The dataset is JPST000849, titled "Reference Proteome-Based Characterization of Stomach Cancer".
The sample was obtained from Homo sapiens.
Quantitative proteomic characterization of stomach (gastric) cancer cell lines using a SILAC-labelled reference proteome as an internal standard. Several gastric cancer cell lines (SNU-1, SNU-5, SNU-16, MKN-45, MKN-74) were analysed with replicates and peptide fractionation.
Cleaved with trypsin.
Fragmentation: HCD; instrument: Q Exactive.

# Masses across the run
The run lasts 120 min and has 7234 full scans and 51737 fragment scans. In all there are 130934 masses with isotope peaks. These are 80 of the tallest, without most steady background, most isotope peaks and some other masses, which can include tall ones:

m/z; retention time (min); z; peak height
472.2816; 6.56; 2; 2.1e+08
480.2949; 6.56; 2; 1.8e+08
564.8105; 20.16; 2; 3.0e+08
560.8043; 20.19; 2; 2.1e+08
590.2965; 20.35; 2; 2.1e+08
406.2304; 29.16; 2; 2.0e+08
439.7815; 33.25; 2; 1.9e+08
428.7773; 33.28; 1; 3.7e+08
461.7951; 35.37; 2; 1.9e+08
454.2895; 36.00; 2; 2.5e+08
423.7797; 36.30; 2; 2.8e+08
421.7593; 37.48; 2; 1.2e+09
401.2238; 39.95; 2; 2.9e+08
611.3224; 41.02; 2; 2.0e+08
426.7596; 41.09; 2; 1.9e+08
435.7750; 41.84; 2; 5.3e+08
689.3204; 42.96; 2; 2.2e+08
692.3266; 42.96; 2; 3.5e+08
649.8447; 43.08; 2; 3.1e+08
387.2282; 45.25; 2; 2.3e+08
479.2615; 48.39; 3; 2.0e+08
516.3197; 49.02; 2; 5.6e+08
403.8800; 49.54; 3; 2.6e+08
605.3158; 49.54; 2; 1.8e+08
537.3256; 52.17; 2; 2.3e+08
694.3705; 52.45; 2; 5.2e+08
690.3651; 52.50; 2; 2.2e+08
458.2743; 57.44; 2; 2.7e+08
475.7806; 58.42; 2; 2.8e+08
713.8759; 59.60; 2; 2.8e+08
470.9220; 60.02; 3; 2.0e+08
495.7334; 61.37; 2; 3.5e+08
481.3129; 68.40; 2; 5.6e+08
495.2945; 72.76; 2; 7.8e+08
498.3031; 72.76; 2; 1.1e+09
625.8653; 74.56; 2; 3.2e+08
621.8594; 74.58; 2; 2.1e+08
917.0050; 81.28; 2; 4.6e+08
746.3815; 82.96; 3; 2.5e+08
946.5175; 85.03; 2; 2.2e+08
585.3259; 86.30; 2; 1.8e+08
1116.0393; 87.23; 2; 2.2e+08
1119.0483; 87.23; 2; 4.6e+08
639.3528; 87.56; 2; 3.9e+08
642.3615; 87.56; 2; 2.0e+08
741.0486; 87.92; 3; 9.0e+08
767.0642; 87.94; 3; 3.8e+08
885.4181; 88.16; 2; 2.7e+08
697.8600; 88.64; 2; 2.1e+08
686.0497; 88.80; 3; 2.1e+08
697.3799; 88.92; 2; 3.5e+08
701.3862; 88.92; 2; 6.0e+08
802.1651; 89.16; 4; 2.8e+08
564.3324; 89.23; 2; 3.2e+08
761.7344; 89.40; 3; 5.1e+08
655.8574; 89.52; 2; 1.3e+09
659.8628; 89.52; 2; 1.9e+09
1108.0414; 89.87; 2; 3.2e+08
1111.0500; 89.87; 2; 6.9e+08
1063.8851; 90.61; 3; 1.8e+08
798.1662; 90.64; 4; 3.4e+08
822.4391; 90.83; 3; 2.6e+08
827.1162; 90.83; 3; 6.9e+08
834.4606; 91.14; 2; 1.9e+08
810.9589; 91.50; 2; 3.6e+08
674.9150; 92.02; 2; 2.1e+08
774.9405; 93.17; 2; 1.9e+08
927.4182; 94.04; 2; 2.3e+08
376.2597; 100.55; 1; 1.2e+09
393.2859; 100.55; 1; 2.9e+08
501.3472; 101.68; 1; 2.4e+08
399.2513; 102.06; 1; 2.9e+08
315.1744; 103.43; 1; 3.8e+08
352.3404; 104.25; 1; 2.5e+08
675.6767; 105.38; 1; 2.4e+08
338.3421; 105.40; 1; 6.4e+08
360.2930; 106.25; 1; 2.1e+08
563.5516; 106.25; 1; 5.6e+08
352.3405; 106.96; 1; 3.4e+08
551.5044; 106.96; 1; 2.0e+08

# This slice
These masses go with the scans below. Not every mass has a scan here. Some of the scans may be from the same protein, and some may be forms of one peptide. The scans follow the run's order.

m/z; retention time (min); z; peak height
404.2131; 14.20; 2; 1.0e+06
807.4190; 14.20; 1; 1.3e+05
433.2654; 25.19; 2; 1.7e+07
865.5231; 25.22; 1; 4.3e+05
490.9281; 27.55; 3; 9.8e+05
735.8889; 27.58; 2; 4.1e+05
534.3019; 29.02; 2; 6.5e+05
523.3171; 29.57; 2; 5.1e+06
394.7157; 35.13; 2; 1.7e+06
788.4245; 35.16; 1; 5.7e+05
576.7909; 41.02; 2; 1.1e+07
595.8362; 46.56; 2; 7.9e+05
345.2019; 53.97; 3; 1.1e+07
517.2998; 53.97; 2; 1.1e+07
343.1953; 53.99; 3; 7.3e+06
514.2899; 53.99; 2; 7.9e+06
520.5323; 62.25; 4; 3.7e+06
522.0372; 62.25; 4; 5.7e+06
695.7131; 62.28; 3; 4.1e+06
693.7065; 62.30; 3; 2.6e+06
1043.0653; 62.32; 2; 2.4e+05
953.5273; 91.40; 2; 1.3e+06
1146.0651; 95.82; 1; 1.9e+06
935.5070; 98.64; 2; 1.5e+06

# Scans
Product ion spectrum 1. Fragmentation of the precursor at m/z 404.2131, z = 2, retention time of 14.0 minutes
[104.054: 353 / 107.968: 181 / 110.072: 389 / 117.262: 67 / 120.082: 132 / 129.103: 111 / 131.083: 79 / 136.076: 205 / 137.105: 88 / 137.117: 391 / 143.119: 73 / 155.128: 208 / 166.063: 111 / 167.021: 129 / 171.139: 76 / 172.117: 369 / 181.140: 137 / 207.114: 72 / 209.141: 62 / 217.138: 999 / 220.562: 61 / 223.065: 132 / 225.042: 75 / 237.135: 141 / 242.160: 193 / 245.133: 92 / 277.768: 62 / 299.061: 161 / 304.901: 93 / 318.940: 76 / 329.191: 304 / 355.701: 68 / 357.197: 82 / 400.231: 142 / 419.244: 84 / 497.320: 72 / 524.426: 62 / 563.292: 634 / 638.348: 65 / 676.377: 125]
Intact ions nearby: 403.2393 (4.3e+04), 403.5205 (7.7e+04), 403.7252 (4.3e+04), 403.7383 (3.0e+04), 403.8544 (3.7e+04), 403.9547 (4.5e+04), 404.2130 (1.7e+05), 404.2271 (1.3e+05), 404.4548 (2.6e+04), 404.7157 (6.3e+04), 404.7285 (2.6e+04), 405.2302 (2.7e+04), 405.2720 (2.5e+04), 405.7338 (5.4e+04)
Putative peptide: MIYASSK(+8)
Confidence in the match: 0.99
What each peak is:
y1 155.128
y2 242.160
y3 329.191
y4 400.231
y5 563.292
y6 676.377
b2 245.133
y1-H2O 137.117
a2 217.138
immonium M 104.054
immonium Y 136.076

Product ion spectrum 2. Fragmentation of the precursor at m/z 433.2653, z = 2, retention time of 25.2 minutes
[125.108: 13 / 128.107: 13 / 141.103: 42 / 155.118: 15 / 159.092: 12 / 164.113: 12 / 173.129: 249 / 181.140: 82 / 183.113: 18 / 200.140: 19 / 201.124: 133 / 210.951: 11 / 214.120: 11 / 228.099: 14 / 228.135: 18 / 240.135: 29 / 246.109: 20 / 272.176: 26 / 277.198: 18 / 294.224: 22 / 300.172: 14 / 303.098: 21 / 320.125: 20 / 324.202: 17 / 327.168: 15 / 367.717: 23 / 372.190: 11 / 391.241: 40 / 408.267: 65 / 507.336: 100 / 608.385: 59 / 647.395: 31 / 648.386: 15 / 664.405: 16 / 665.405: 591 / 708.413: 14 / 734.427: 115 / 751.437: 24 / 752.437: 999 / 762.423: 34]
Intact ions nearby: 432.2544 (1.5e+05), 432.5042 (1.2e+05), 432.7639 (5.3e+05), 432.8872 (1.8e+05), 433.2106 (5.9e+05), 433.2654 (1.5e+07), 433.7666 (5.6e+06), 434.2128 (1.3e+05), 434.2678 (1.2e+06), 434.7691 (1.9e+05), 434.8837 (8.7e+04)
Putative peptide: ISGTVNIR(+6)
Confidence in the match: 0.99
What each peak is:
y1 181.140
y2 294.224
y3 408.267
y4 507.336
y5 608.385
y6 665.405
y7 752.437
b2 201.124
y1-NH3 164.113
y2-NH3 277.198
y3-NH3 391.241
y6-H2O 647.395
y6-NH3 648.386
y6-H2O²⁺ 324.202
y7-H2O 734.427
y7-H2O²⁺ 367.717
b2-H2O 183.113
b3-H2O 240.135
a2 173.129
NI-CO internal 200.140
VN internal 214.120
SGT-H2O internal 228.099
NI internal 228.135
SGT internal 246.109
GTVN internal 372.190

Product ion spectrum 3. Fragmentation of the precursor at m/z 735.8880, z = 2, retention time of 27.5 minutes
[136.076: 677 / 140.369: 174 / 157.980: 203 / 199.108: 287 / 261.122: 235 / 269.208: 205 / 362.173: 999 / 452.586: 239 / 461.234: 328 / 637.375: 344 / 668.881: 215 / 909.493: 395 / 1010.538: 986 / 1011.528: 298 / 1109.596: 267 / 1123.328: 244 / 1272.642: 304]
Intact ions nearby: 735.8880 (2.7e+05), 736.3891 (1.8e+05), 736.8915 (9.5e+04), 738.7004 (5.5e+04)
Putative peptide: TPYVTTTVSAHSAK(+8)
Confidence in the match: 0.75
What each peak is:
y9 909.493
y10 1010.538
y11 1109.596
y12 1272.642
b2 199.108
b3 362.173
b4 461.234
PY internal 261.122
immonium Y 136.076

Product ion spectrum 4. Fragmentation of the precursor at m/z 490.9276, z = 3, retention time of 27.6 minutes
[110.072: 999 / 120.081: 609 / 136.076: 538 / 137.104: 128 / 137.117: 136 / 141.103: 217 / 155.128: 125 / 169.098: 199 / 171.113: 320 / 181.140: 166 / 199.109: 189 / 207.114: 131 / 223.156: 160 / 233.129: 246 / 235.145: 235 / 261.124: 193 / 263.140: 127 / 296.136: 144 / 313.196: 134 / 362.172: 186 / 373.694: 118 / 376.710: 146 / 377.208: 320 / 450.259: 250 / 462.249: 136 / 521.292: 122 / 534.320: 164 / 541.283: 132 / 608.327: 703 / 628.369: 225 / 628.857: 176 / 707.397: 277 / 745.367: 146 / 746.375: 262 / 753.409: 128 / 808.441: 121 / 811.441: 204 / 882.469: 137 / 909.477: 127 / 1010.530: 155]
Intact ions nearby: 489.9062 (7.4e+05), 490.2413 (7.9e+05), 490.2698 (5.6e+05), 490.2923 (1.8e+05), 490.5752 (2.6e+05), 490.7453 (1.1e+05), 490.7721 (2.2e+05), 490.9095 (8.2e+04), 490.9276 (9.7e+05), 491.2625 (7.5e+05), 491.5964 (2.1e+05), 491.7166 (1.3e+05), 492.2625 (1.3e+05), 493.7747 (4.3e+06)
Putative peptide: TPYVTTTVSAHSAK(+8)
Confidence in the match: 0.99
What each peak is:
y1 155.128
y3 313.196
y4 450.259
y5 521.292
y6 608.327
y7 707.397
y8 808.441
y9 909.477
y10 1010.530
b2 199.109
b3 362.172
y1-H2O 137.117
b7-H2O 746.375
a2 171.113
PY-CO internal 233.129
YV-CO internal 235.145
PY internal 261.124
YV internal 263.140
SAH internal 296.136
immonium H 110.072
immonium Y 136.076

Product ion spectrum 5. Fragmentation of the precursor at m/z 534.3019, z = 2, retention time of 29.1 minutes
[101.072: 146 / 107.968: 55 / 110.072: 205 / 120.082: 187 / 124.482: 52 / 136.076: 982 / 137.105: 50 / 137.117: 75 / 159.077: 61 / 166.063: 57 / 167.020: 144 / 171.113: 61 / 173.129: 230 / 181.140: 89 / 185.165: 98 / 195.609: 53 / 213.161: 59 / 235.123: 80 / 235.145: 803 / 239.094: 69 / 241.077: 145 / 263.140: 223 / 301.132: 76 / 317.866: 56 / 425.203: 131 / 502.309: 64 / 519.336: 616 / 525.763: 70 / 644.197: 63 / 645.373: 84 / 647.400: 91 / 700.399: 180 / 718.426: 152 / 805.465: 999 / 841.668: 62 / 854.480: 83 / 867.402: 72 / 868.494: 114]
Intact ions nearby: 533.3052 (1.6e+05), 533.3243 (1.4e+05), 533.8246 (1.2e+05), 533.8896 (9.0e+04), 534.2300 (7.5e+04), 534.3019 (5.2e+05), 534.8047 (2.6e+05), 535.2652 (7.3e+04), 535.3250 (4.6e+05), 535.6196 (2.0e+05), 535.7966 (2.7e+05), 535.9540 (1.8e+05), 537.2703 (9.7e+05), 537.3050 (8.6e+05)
Putative peptide: YVSAQPLAGR(+6)
Confidence in the match: 0.99
What each peak is:
y1 181.140
y5 519.336
y6 647.400
y7 718.426
y8 805.465
b2 263.140
y5-NH3 502.309
a2 235.145
SA internal 159.077
immonium Q 101.072
immonium Y 136.076

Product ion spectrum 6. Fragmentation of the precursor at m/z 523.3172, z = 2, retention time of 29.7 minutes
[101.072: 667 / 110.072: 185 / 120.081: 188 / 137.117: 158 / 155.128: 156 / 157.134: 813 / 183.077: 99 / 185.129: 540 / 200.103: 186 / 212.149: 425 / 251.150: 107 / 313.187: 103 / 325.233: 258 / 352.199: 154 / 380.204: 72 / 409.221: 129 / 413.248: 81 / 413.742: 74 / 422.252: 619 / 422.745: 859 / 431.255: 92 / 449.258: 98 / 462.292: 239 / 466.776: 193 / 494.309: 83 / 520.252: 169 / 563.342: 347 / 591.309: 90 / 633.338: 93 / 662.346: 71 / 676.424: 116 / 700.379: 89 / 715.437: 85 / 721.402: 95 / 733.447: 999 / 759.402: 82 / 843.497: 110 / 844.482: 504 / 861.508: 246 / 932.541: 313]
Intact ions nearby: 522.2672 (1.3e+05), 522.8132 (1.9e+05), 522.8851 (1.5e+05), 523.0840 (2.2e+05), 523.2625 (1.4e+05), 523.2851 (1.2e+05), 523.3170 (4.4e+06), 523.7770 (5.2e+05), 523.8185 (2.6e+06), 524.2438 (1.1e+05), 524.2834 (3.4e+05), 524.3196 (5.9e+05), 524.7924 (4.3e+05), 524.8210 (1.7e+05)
Putative peptide: LAQGLTHLGK(+8)
Confidence in the match: 0.99
What each peak is:
y1 155.128
y2 212.149
y3 325.233
y4 462.292
y5 563.342
y6 676.424
y7 733.447
y8 861.508
y8²⁺ 431.255
y9 932.541
y9²⁺ 466.776
b2 185.129
b3 313.187
b7 721.402
y1-H2O 137.117
y7-H2O 715.437
y8-H2O 843.497
y8-NH3 844.482
y8-H2O²⁺ 422.252
y8-NH3²⁺ 422.745
b4-H2O 352.199
a2 157.134
AQ internal 200.103
HL internal 251.150
GLTH internal 409.221
immonium Q 101.072
immonium H 110.072

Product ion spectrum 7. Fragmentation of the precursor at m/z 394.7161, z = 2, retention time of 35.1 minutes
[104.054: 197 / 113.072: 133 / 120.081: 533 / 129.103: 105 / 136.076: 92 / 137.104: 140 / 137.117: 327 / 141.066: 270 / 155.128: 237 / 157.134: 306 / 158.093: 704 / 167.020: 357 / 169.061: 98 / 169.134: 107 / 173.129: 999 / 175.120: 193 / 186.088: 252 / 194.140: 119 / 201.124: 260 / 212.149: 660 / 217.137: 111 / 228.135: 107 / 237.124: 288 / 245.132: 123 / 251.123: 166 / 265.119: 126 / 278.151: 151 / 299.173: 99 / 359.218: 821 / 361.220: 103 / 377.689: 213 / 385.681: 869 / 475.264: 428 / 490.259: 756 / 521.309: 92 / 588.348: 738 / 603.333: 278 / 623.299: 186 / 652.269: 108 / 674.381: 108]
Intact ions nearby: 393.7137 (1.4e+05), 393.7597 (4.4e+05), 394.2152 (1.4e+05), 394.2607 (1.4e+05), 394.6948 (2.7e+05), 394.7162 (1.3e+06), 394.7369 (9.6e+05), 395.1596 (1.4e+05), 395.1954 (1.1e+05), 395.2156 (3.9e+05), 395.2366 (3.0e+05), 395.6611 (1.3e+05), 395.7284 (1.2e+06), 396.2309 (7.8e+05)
Putative peptide: NAIMFGK(+8)
Confidence in the match: 0.99
What each peak is:
y1 155.128
y2 212.149
y3 359.218
y4 490.259
y6 674.381
b2 186.088
b3 299.173
y1-H2O 137.117
y2-H2O 194.140
b2-NH3 169.061
a2 158.093
immonium M 104.054
immonium F 120.081

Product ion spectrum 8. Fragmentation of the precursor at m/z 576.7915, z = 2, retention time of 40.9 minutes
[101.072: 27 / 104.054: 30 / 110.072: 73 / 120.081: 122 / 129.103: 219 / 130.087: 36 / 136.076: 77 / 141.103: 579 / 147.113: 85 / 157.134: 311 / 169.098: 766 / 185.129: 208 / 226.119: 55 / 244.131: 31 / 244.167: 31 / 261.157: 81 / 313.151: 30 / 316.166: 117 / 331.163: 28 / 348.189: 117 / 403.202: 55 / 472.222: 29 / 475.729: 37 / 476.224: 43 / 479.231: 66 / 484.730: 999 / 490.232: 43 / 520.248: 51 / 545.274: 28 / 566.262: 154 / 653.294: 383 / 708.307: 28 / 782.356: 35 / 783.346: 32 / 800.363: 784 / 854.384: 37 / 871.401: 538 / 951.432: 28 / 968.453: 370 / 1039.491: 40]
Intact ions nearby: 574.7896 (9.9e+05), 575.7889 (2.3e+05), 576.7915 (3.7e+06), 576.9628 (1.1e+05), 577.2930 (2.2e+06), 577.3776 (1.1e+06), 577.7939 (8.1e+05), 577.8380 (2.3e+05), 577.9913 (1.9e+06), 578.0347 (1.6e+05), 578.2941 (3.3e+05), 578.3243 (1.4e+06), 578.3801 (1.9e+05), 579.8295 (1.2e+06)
Putative peptide: IAPAFSSMSNK
Confidence in the match: 0.99
What each peak is:
y1 147.113
y2 261.157
y3 348.189
y4 479.231
y5 566.262
y6 653.294
y7 800.363
y8 871.401
y9 968.453
y9²⁺ 484.730
y10 1039.491
y10²⁺ 520.248
b2 185.129
y1-H2O 129.103
y1-NH3 130.087
y2-NH3 244.131
y3-NH3 331.163
y7-H2O 782.356
y9-NH3 951.432
y9-H2O²⁺ 475.729
a2 157.134
AP-CO internal 141.103
AP internal 169.098
PAF internal 316.166
PAFS internal 403.202
PAFSS internal 490.232
immonium M 104.054
immonium F 120.081

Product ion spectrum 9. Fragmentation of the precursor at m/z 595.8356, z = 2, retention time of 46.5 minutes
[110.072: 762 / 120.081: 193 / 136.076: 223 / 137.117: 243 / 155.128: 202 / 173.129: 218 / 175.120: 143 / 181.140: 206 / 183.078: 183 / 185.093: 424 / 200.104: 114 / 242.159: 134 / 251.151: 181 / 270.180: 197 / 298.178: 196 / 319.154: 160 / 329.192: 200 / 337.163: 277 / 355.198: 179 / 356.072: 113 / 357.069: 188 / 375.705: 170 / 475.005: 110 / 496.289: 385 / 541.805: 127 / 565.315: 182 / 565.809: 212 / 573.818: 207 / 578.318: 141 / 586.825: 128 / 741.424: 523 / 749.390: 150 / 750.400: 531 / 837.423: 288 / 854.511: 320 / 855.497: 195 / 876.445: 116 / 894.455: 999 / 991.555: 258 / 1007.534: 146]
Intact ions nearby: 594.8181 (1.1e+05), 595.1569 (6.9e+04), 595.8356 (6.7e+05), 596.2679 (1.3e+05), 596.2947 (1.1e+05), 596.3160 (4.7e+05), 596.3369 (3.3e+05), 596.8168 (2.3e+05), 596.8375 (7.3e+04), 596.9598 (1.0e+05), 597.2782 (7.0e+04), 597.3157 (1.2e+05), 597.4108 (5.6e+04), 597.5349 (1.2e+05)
Putative peptide: AQHLADILSSK(+8)
Confidence in the match: 0.99
What each peak is:
y1 155.128
y2 242.159
y3 329.192
y7 741.424
y8 854.511
y9 991.555
y9²⁺ 496.289
b2 200.104
b3 337.163
b7 749.390
y1-H2O 137.117
b2-NH3 183.078
b3-H2O 319.154
p-H2O²⁺ 586.825
immonium H 110.072

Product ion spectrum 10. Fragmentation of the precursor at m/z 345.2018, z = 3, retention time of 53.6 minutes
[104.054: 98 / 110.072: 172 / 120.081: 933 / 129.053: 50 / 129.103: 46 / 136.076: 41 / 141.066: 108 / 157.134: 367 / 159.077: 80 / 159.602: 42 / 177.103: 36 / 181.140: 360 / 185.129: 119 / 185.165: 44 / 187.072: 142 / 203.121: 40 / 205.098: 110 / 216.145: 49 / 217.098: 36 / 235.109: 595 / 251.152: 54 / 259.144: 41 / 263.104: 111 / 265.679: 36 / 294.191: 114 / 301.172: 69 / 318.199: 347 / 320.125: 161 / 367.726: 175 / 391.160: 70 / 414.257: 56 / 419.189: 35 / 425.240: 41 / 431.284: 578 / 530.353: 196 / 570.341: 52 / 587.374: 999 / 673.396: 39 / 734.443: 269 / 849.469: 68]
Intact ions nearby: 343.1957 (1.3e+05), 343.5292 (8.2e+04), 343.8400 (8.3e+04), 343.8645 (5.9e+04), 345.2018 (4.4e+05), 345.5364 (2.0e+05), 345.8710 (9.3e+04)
Putative peptide: LADFGVLHR(+6)
Confidence in the match: 0.99
What each peak is:
y1 181.140
y2 318.199
y2²⁺ 159.602
y3 431.284
y3²⁺ 216.145
y4 530.353
y4²⁺ 265.679
y5 587.374
y5²⁺ 294.191
y6 734.443
y6²⁺ 367.726
y7 849.469
y7²⁺ 425.240
b2 185.129
y2-NH3 301.172
y3-NH3 414.257
a2 157.134
AD-CO internal 159.077
FG-CO internal 177.103
AD internal 187.072
FG internal 205.098
DF-CO internal 235.109
LH internal 251.152
DF internal 263.104
DFG internal 320.125
ADFG internal 391.160
immonium H 110.072
immonium F 120.081

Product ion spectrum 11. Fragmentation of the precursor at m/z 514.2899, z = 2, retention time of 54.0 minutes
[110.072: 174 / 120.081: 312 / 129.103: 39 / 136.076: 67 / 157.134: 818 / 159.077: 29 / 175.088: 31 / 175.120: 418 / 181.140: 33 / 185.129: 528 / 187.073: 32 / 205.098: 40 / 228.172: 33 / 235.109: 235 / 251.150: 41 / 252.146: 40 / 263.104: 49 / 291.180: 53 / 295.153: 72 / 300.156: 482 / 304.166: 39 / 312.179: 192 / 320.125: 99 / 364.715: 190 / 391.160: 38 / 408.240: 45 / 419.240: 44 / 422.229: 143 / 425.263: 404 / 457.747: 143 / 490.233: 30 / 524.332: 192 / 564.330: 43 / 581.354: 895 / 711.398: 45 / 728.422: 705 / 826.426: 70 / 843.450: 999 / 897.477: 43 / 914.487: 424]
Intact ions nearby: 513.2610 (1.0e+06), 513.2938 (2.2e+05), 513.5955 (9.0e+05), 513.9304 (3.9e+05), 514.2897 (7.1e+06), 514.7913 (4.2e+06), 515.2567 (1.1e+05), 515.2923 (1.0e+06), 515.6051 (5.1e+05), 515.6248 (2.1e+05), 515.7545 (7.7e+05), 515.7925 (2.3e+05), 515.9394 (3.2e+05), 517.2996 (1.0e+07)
Against scan 10, this peptide measures about 6.02 Da lighter. Recurring here: that scan's b2. Shifted by that mass: scan 10's y1 to 175.120, y2 to 312.179, y3 to 425.263, y4 to 524.332, y5 to 581.354.
Putative peptide: LADFGVLHR
Confidence in the match: 0.99
What each peak is:
y1 175.120
y2 312.179
y3 425.263
y4 524.332
y5 581.354
y5²⁺ 291.180
y6 728.422
y6²⁺ 364.715
y7 843.450
y7²⁺ 422.229
y8 914.487
y8²⁺ 457.747
b2 185.129
b3 300.156
y2-NH3 295.153
y3-NH3 408.240
y5-NH3 564.330
y6-NH3 711.398
y7-NH3 826.426
a2 157.134
AD-CO internal 159.077
AD internal 187.073
FG internal 205.098
DF-CO internal 235.109
LH internal 251.150
DF internal 263.104
FGV internal 304.166
DFG internal 320.125
ADFG internal 391.160
immonium H 110.072
immonium F 120.081

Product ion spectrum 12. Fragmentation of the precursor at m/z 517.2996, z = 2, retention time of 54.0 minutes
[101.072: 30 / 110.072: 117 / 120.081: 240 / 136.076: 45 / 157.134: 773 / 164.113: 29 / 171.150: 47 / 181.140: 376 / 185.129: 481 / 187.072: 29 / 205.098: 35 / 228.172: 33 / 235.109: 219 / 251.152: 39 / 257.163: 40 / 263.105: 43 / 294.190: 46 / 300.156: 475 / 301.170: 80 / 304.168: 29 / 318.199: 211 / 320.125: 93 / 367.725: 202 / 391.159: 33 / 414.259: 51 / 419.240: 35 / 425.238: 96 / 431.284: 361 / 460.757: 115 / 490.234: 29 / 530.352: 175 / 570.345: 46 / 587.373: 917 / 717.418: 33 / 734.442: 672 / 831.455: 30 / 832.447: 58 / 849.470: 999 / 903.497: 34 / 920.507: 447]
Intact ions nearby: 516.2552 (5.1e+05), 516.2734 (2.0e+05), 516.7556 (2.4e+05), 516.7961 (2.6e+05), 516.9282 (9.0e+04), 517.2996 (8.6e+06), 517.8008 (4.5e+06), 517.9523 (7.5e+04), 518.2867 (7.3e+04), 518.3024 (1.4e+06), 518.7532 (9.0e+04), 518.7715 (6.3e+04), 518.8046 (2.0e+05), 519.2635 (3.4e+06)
Same neutral mass as scan 10, in a different charge state and at about the same time. Recurring here: that scan's y3, y4, y5, y5²⁺, y6, y6²⁺, y7 and y7²⁺.
Putative peptide: LADFGVLHR(+6)
Confidence in the match: 0.99
What each peak is:
y1 181.140
y2 318.199
y3 431.284
y4 530.352
y5 587.373
y5²⁺ 294.190
y6 734.442
y6²⁺ 367.725
y7 849.470
y7²⁺ 425.238
y8 920.507
y8²⁺ 460.757
b2 185.129
b3 300.156
y1-NH3 164.113
y2-NH3 301.170
y3-NH3 414.259
y4-NH3²⁺ 257.163
y5-NH3 570.345
y6-NH3 717.418
y7-H2O 831.455
y7-NH3 832.447
a2 157.134
AD internal 187.072
FG internal 205.098
DF-CO internal 235.109
LH internal 251.152
DF internal 263.105
FGV internal 304.168
DFG internal 320.125
immonium H 110.072
immonium F 120.081

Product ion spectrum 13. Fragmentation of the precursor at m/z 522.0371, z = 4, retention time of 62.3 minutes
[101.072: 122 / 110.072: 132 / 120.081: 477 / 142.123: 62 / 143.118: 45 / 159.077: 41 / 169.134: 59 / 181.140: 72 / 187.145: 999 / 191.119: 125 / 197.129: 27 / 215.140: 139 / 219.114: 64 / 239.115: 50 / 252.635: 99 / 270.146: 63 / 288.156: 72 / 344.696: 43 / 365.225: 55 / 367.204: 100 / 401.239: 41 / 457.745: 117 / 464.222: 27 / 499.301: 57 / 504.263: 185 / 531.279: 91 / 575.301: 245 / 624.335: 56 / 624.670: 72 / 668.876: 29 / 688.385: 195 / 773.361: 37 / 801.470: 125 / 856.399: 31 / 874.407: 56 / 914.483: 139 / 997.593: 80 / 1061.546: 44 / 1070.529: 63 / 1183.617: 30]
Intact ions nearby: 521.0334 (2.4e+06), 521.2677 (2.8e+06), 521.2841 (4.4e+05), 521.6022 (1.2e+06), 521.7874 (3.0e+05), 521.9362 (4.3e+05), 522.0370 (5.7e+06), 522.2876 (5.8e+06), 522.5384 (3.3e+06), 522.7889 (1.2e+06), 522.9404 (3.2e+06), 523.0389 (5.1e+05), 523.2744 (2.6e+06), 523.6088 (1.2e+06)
Putative peptide: TITGFQTHTTPVLLAHGER(+6)
Confidence in the match: 0.99
What each peak is:
y1 181.140
y3 367.204
y4 504.263
y4²⁺ 252.635
y5 575.301
y5²⁺ 288.156
y6 688.385
y6²⁺ 344.696
y7 801.470
y7²⁺ 401.239
y9 997.593
y9²⁺ 499.301
y12²⁺ 668.876
y17³⁺ 624.335
b2 215.140
b2-H2O 197.129
b10-H2O 1070.529
a2 187.145
TG internal 159.077
TH internal 239.115
immonium Q 101.072
immonium H 110.072
immonium F 120.081
y17³⁺ iso1 624.670

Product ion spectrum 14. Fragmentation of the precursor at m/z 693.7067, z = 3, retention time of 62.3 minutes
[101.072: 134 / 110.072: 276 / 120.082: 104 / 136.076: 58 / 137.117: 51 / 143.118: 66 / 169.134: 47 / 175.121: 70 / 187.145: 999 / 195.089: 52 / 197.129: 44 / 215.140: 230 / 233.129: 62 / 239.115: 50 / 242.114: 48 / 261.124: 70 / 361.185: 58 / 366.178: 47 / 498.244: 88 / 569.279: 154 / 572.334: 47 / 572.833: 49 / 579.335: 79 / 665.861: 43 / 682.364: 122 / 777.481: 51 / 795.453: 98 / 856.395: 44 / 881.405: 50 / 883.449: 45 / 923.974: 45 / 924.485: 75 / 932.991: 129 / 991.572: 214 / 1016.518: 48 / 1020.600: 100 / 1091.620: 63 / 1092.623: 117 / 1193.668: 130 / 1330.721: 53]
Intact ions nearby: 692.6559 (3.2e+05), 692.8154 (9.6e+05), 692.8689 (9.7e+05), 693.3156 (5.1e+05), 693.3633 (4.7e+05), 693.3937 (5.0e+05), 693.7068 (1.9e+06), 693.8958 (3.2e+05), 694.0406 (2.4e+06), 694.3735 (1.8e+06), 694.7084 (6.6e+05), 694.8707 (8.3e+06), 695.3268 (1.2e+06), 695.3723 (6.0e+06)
Relative to scan 13, the neutral mass is about 6.02 Da lighter. The peaks in common include that scan's b2. Moved by the same mass: scan 13's y1 to 175.121, y3 to 361.185, y4 to 498.244, y5 to 569.279, y6 to 682.364.
Putative peptide: TITGFQTHTTPVLLAHGER
Confidence in the match: 0.99
What each peak is:
y1 175.121
y3 361.185
y4 498.244
y5 569.279
y6 682.364
y7 795.453
y9 991.572
y10 1092.623
y11 1193.668
y12 1330.721
y12²⁺ 665.861
y17²⁺ 932.991
b2 215.140
y17-H2O²⁺ 923.974
y17-NH3²⁺ 924.485
b2-H2O 197.129
a2 187.145
HG internal 195.089
TH internal 239.115
immonium Q 101.072
immonium H 110.072
immonium F 120.082

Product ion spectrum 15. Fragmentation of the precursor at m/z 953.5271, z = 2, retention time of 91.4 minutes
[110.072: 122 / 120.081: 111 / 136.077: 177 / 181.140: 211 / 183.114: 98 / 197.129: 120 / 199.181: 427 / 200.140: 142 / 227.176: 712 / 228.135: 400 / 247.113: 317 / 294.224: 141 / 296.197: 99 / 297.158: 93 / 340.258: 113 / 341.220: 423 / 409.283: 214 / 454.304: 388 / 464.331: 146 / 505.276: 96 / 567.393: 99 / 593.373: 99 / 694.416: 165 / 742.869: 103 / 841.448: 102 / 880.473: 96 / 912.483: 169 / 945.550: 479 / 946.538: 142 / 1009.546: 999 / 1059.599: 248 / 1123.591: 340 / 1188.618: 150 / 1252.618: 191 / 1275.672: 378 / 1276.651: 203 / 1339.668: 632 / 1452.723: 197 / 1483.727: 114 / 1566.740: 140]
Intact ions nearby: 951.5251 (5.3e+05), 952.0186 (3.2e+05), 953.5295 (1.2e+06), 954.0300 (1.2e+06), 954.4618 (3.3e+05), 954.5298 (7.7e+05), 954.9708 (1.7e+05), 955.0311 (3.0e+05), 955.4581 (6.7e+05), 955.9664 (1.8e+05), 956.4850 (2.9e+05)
Putative peptide: LLLNLSENPAM(ox)TEGLLR(+6)
Confidence in the match: 0.99
What each peak is:
y1 181.140
y2 294.224
y4 464.331
y5 593.373
y6 694.416
y7 841.448
y8 912.483
y9 1009.546
y9²⁺ 505.276
y10 1123.591
y11 1252.618
y12 1339.668
b2 227.176
b3 340.258
b4 454.304
b5 567.393
y9-CH4SO 945.550
y12-CH4SO 1275.672
b8-NH3 880.473
a2 199.181
LN-CO internal 200.140
LN internal 228.135
LLN internal 341.220

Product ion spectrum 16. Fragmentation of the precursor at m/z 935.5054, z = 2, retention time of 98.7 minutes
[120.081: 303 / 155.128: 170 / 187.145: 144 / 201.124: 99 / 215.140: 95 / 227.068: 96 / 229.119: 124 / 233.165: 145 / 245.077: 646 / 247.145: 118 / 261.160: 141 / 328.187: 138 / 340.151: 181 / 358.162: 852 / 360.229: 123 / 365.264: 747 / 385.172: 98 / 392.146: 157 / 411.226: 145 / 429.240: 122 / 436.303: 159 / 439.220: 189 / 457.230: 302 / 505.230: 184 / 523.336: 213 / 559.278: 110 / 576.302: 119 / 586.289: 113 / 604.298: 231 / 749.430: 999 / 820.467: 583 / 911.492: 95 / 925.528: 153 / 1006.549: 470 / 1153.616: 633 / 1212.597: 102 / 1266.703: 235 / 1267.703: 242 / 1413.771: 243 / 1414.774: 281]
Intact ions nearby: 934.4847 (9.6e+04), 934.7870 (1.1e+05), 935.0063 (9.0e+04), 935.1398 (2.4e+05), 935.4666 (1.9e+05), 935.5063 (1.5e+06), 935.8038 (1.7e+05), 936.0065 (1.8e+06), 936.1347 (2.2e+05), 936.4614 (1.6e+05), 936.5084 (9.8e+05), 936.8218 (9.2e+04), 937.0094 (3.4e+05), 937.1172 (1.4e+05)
Putative peptide: EDLVFIFWAPESAPLK(+8)
Confidence in the match: 0.90
What each peak is:
y1 155.128
y3 365.264
y4 436.303
y5 523.336
y7 749.430
y8 820.467
y9 1006.549
y10 1153.616
y11 1266.703
y12 1413.771
b2 245.077
b3 358.162
b4 457.230
b5 604.298
b2-H2O 227.068
b3-H2O 340.151
b4-H2O 439.220
b5-H2O 586.289
a5 576.302
DL-CO internal 201.124
DL internal 229.119
FI-CO internal 233.165
VF internal 247.145
FI internal 261.160
DLV internal 328.187
LVF internal 360.229
APES internal 385.172
immonium F 120.081
y11 iso1 1267.703
y12 iso1 1414.774

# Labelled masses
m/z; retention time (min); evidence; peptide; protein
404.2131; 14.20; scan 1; MIYASSK(+8); CFL1 (or a close relative)
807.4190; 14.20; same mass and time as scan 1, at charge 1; MIYASSK(+8); CFL1 (or a close relative)
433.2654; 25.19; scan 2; ISGTVNIR(+6); TARS1
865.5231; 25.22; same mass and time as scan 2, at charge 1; ISGTVNIR(+6); TARS1
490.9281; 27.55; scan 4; TPYVTTTVSAHSAK(+8); TUBGCP2
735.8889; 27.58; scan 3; TPYVTTTVSAHSAK(+8) (uncertain); TUBGCP2, if the peptide is right
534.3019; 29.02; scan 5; YVSAQPLAGR(+6); TUBGCP2
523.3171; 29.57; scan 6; LAQGLTHLGK(+8); PSMD2
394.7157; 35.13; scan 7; NAIMFGK(+8); SUPT16H
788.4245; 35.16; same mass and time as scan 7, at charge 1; NAIMFGK(+8); SUPT16H
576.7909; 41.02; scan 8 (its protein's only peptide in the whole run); IAPAFSSMSNK; TXNL1 (rests on one peptide)
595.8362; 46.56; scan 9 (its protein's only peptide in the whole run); AQHLADILSSK(+8); DDX20 (rests on one peptide)
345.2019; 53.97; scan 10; LADFGVLHR(+6); TARS1
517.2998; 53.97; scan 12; LADFGVLHR(+6); TARS1
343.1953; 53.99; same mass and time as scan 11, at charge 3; LADFGVLHR; TARS1
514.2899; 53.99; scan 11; LADFGVLHR; TARS1
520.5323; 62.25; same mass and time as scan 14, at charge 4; TITGFQTHTTPVLLAHGER; PSMD2
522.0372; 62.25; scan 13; TITGFQTHTTPVLLAHGER(+6); PSMD2
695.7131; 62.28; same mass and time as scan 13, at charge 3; TITGFQTHTTPVLLAHGER(+6); PSMD2
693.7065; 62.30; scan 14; TITGFQTHTTPVLLAHGER; PSMD2
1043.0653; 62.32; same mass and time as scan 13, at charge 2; TITGFQTHTTPVLLAHGER(+6); PSMD2
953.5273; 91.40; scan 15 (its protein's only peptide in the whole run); LLLNLSENPAM(ox)TEGLLR(+6); ARMC10 (rests on one peptide)
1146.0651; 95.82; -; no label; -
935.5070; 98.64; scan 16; EDLVFIFWAPESAPLK(+8); CFL1 (or a close relative)

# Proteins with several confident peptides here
- Scans 1 and 16: 2 peptides of Cofilin-1 (CFL1, P23528). These scans cover residues 97-112 and 115-121 of its 166 residues. Each could also come from a close relative.
- Scans 2, 10, 11 and 12: 2 peptides of Threonine--tRNA ligase 1, cytoplasmic (TARS1, P26639). These scans cover residues 434-442 and 682-689 of its 723 residues.
- Scans 4 and 5: 2 peptides of Gamma-tubulin complex component 2 (TUBGCP2, Q9BSJ2). These scans cover residues 37-50 and 232-241 of its 902 residues. Scan 3 may belong here too.
- Scans 6, 13 and 14: 2 peptides of 26S proteasome non-ATPase regulatory subunit 2 (PSMD2, Q13200). These scans cover residues 764-773 and 861-879 of its 908 residues.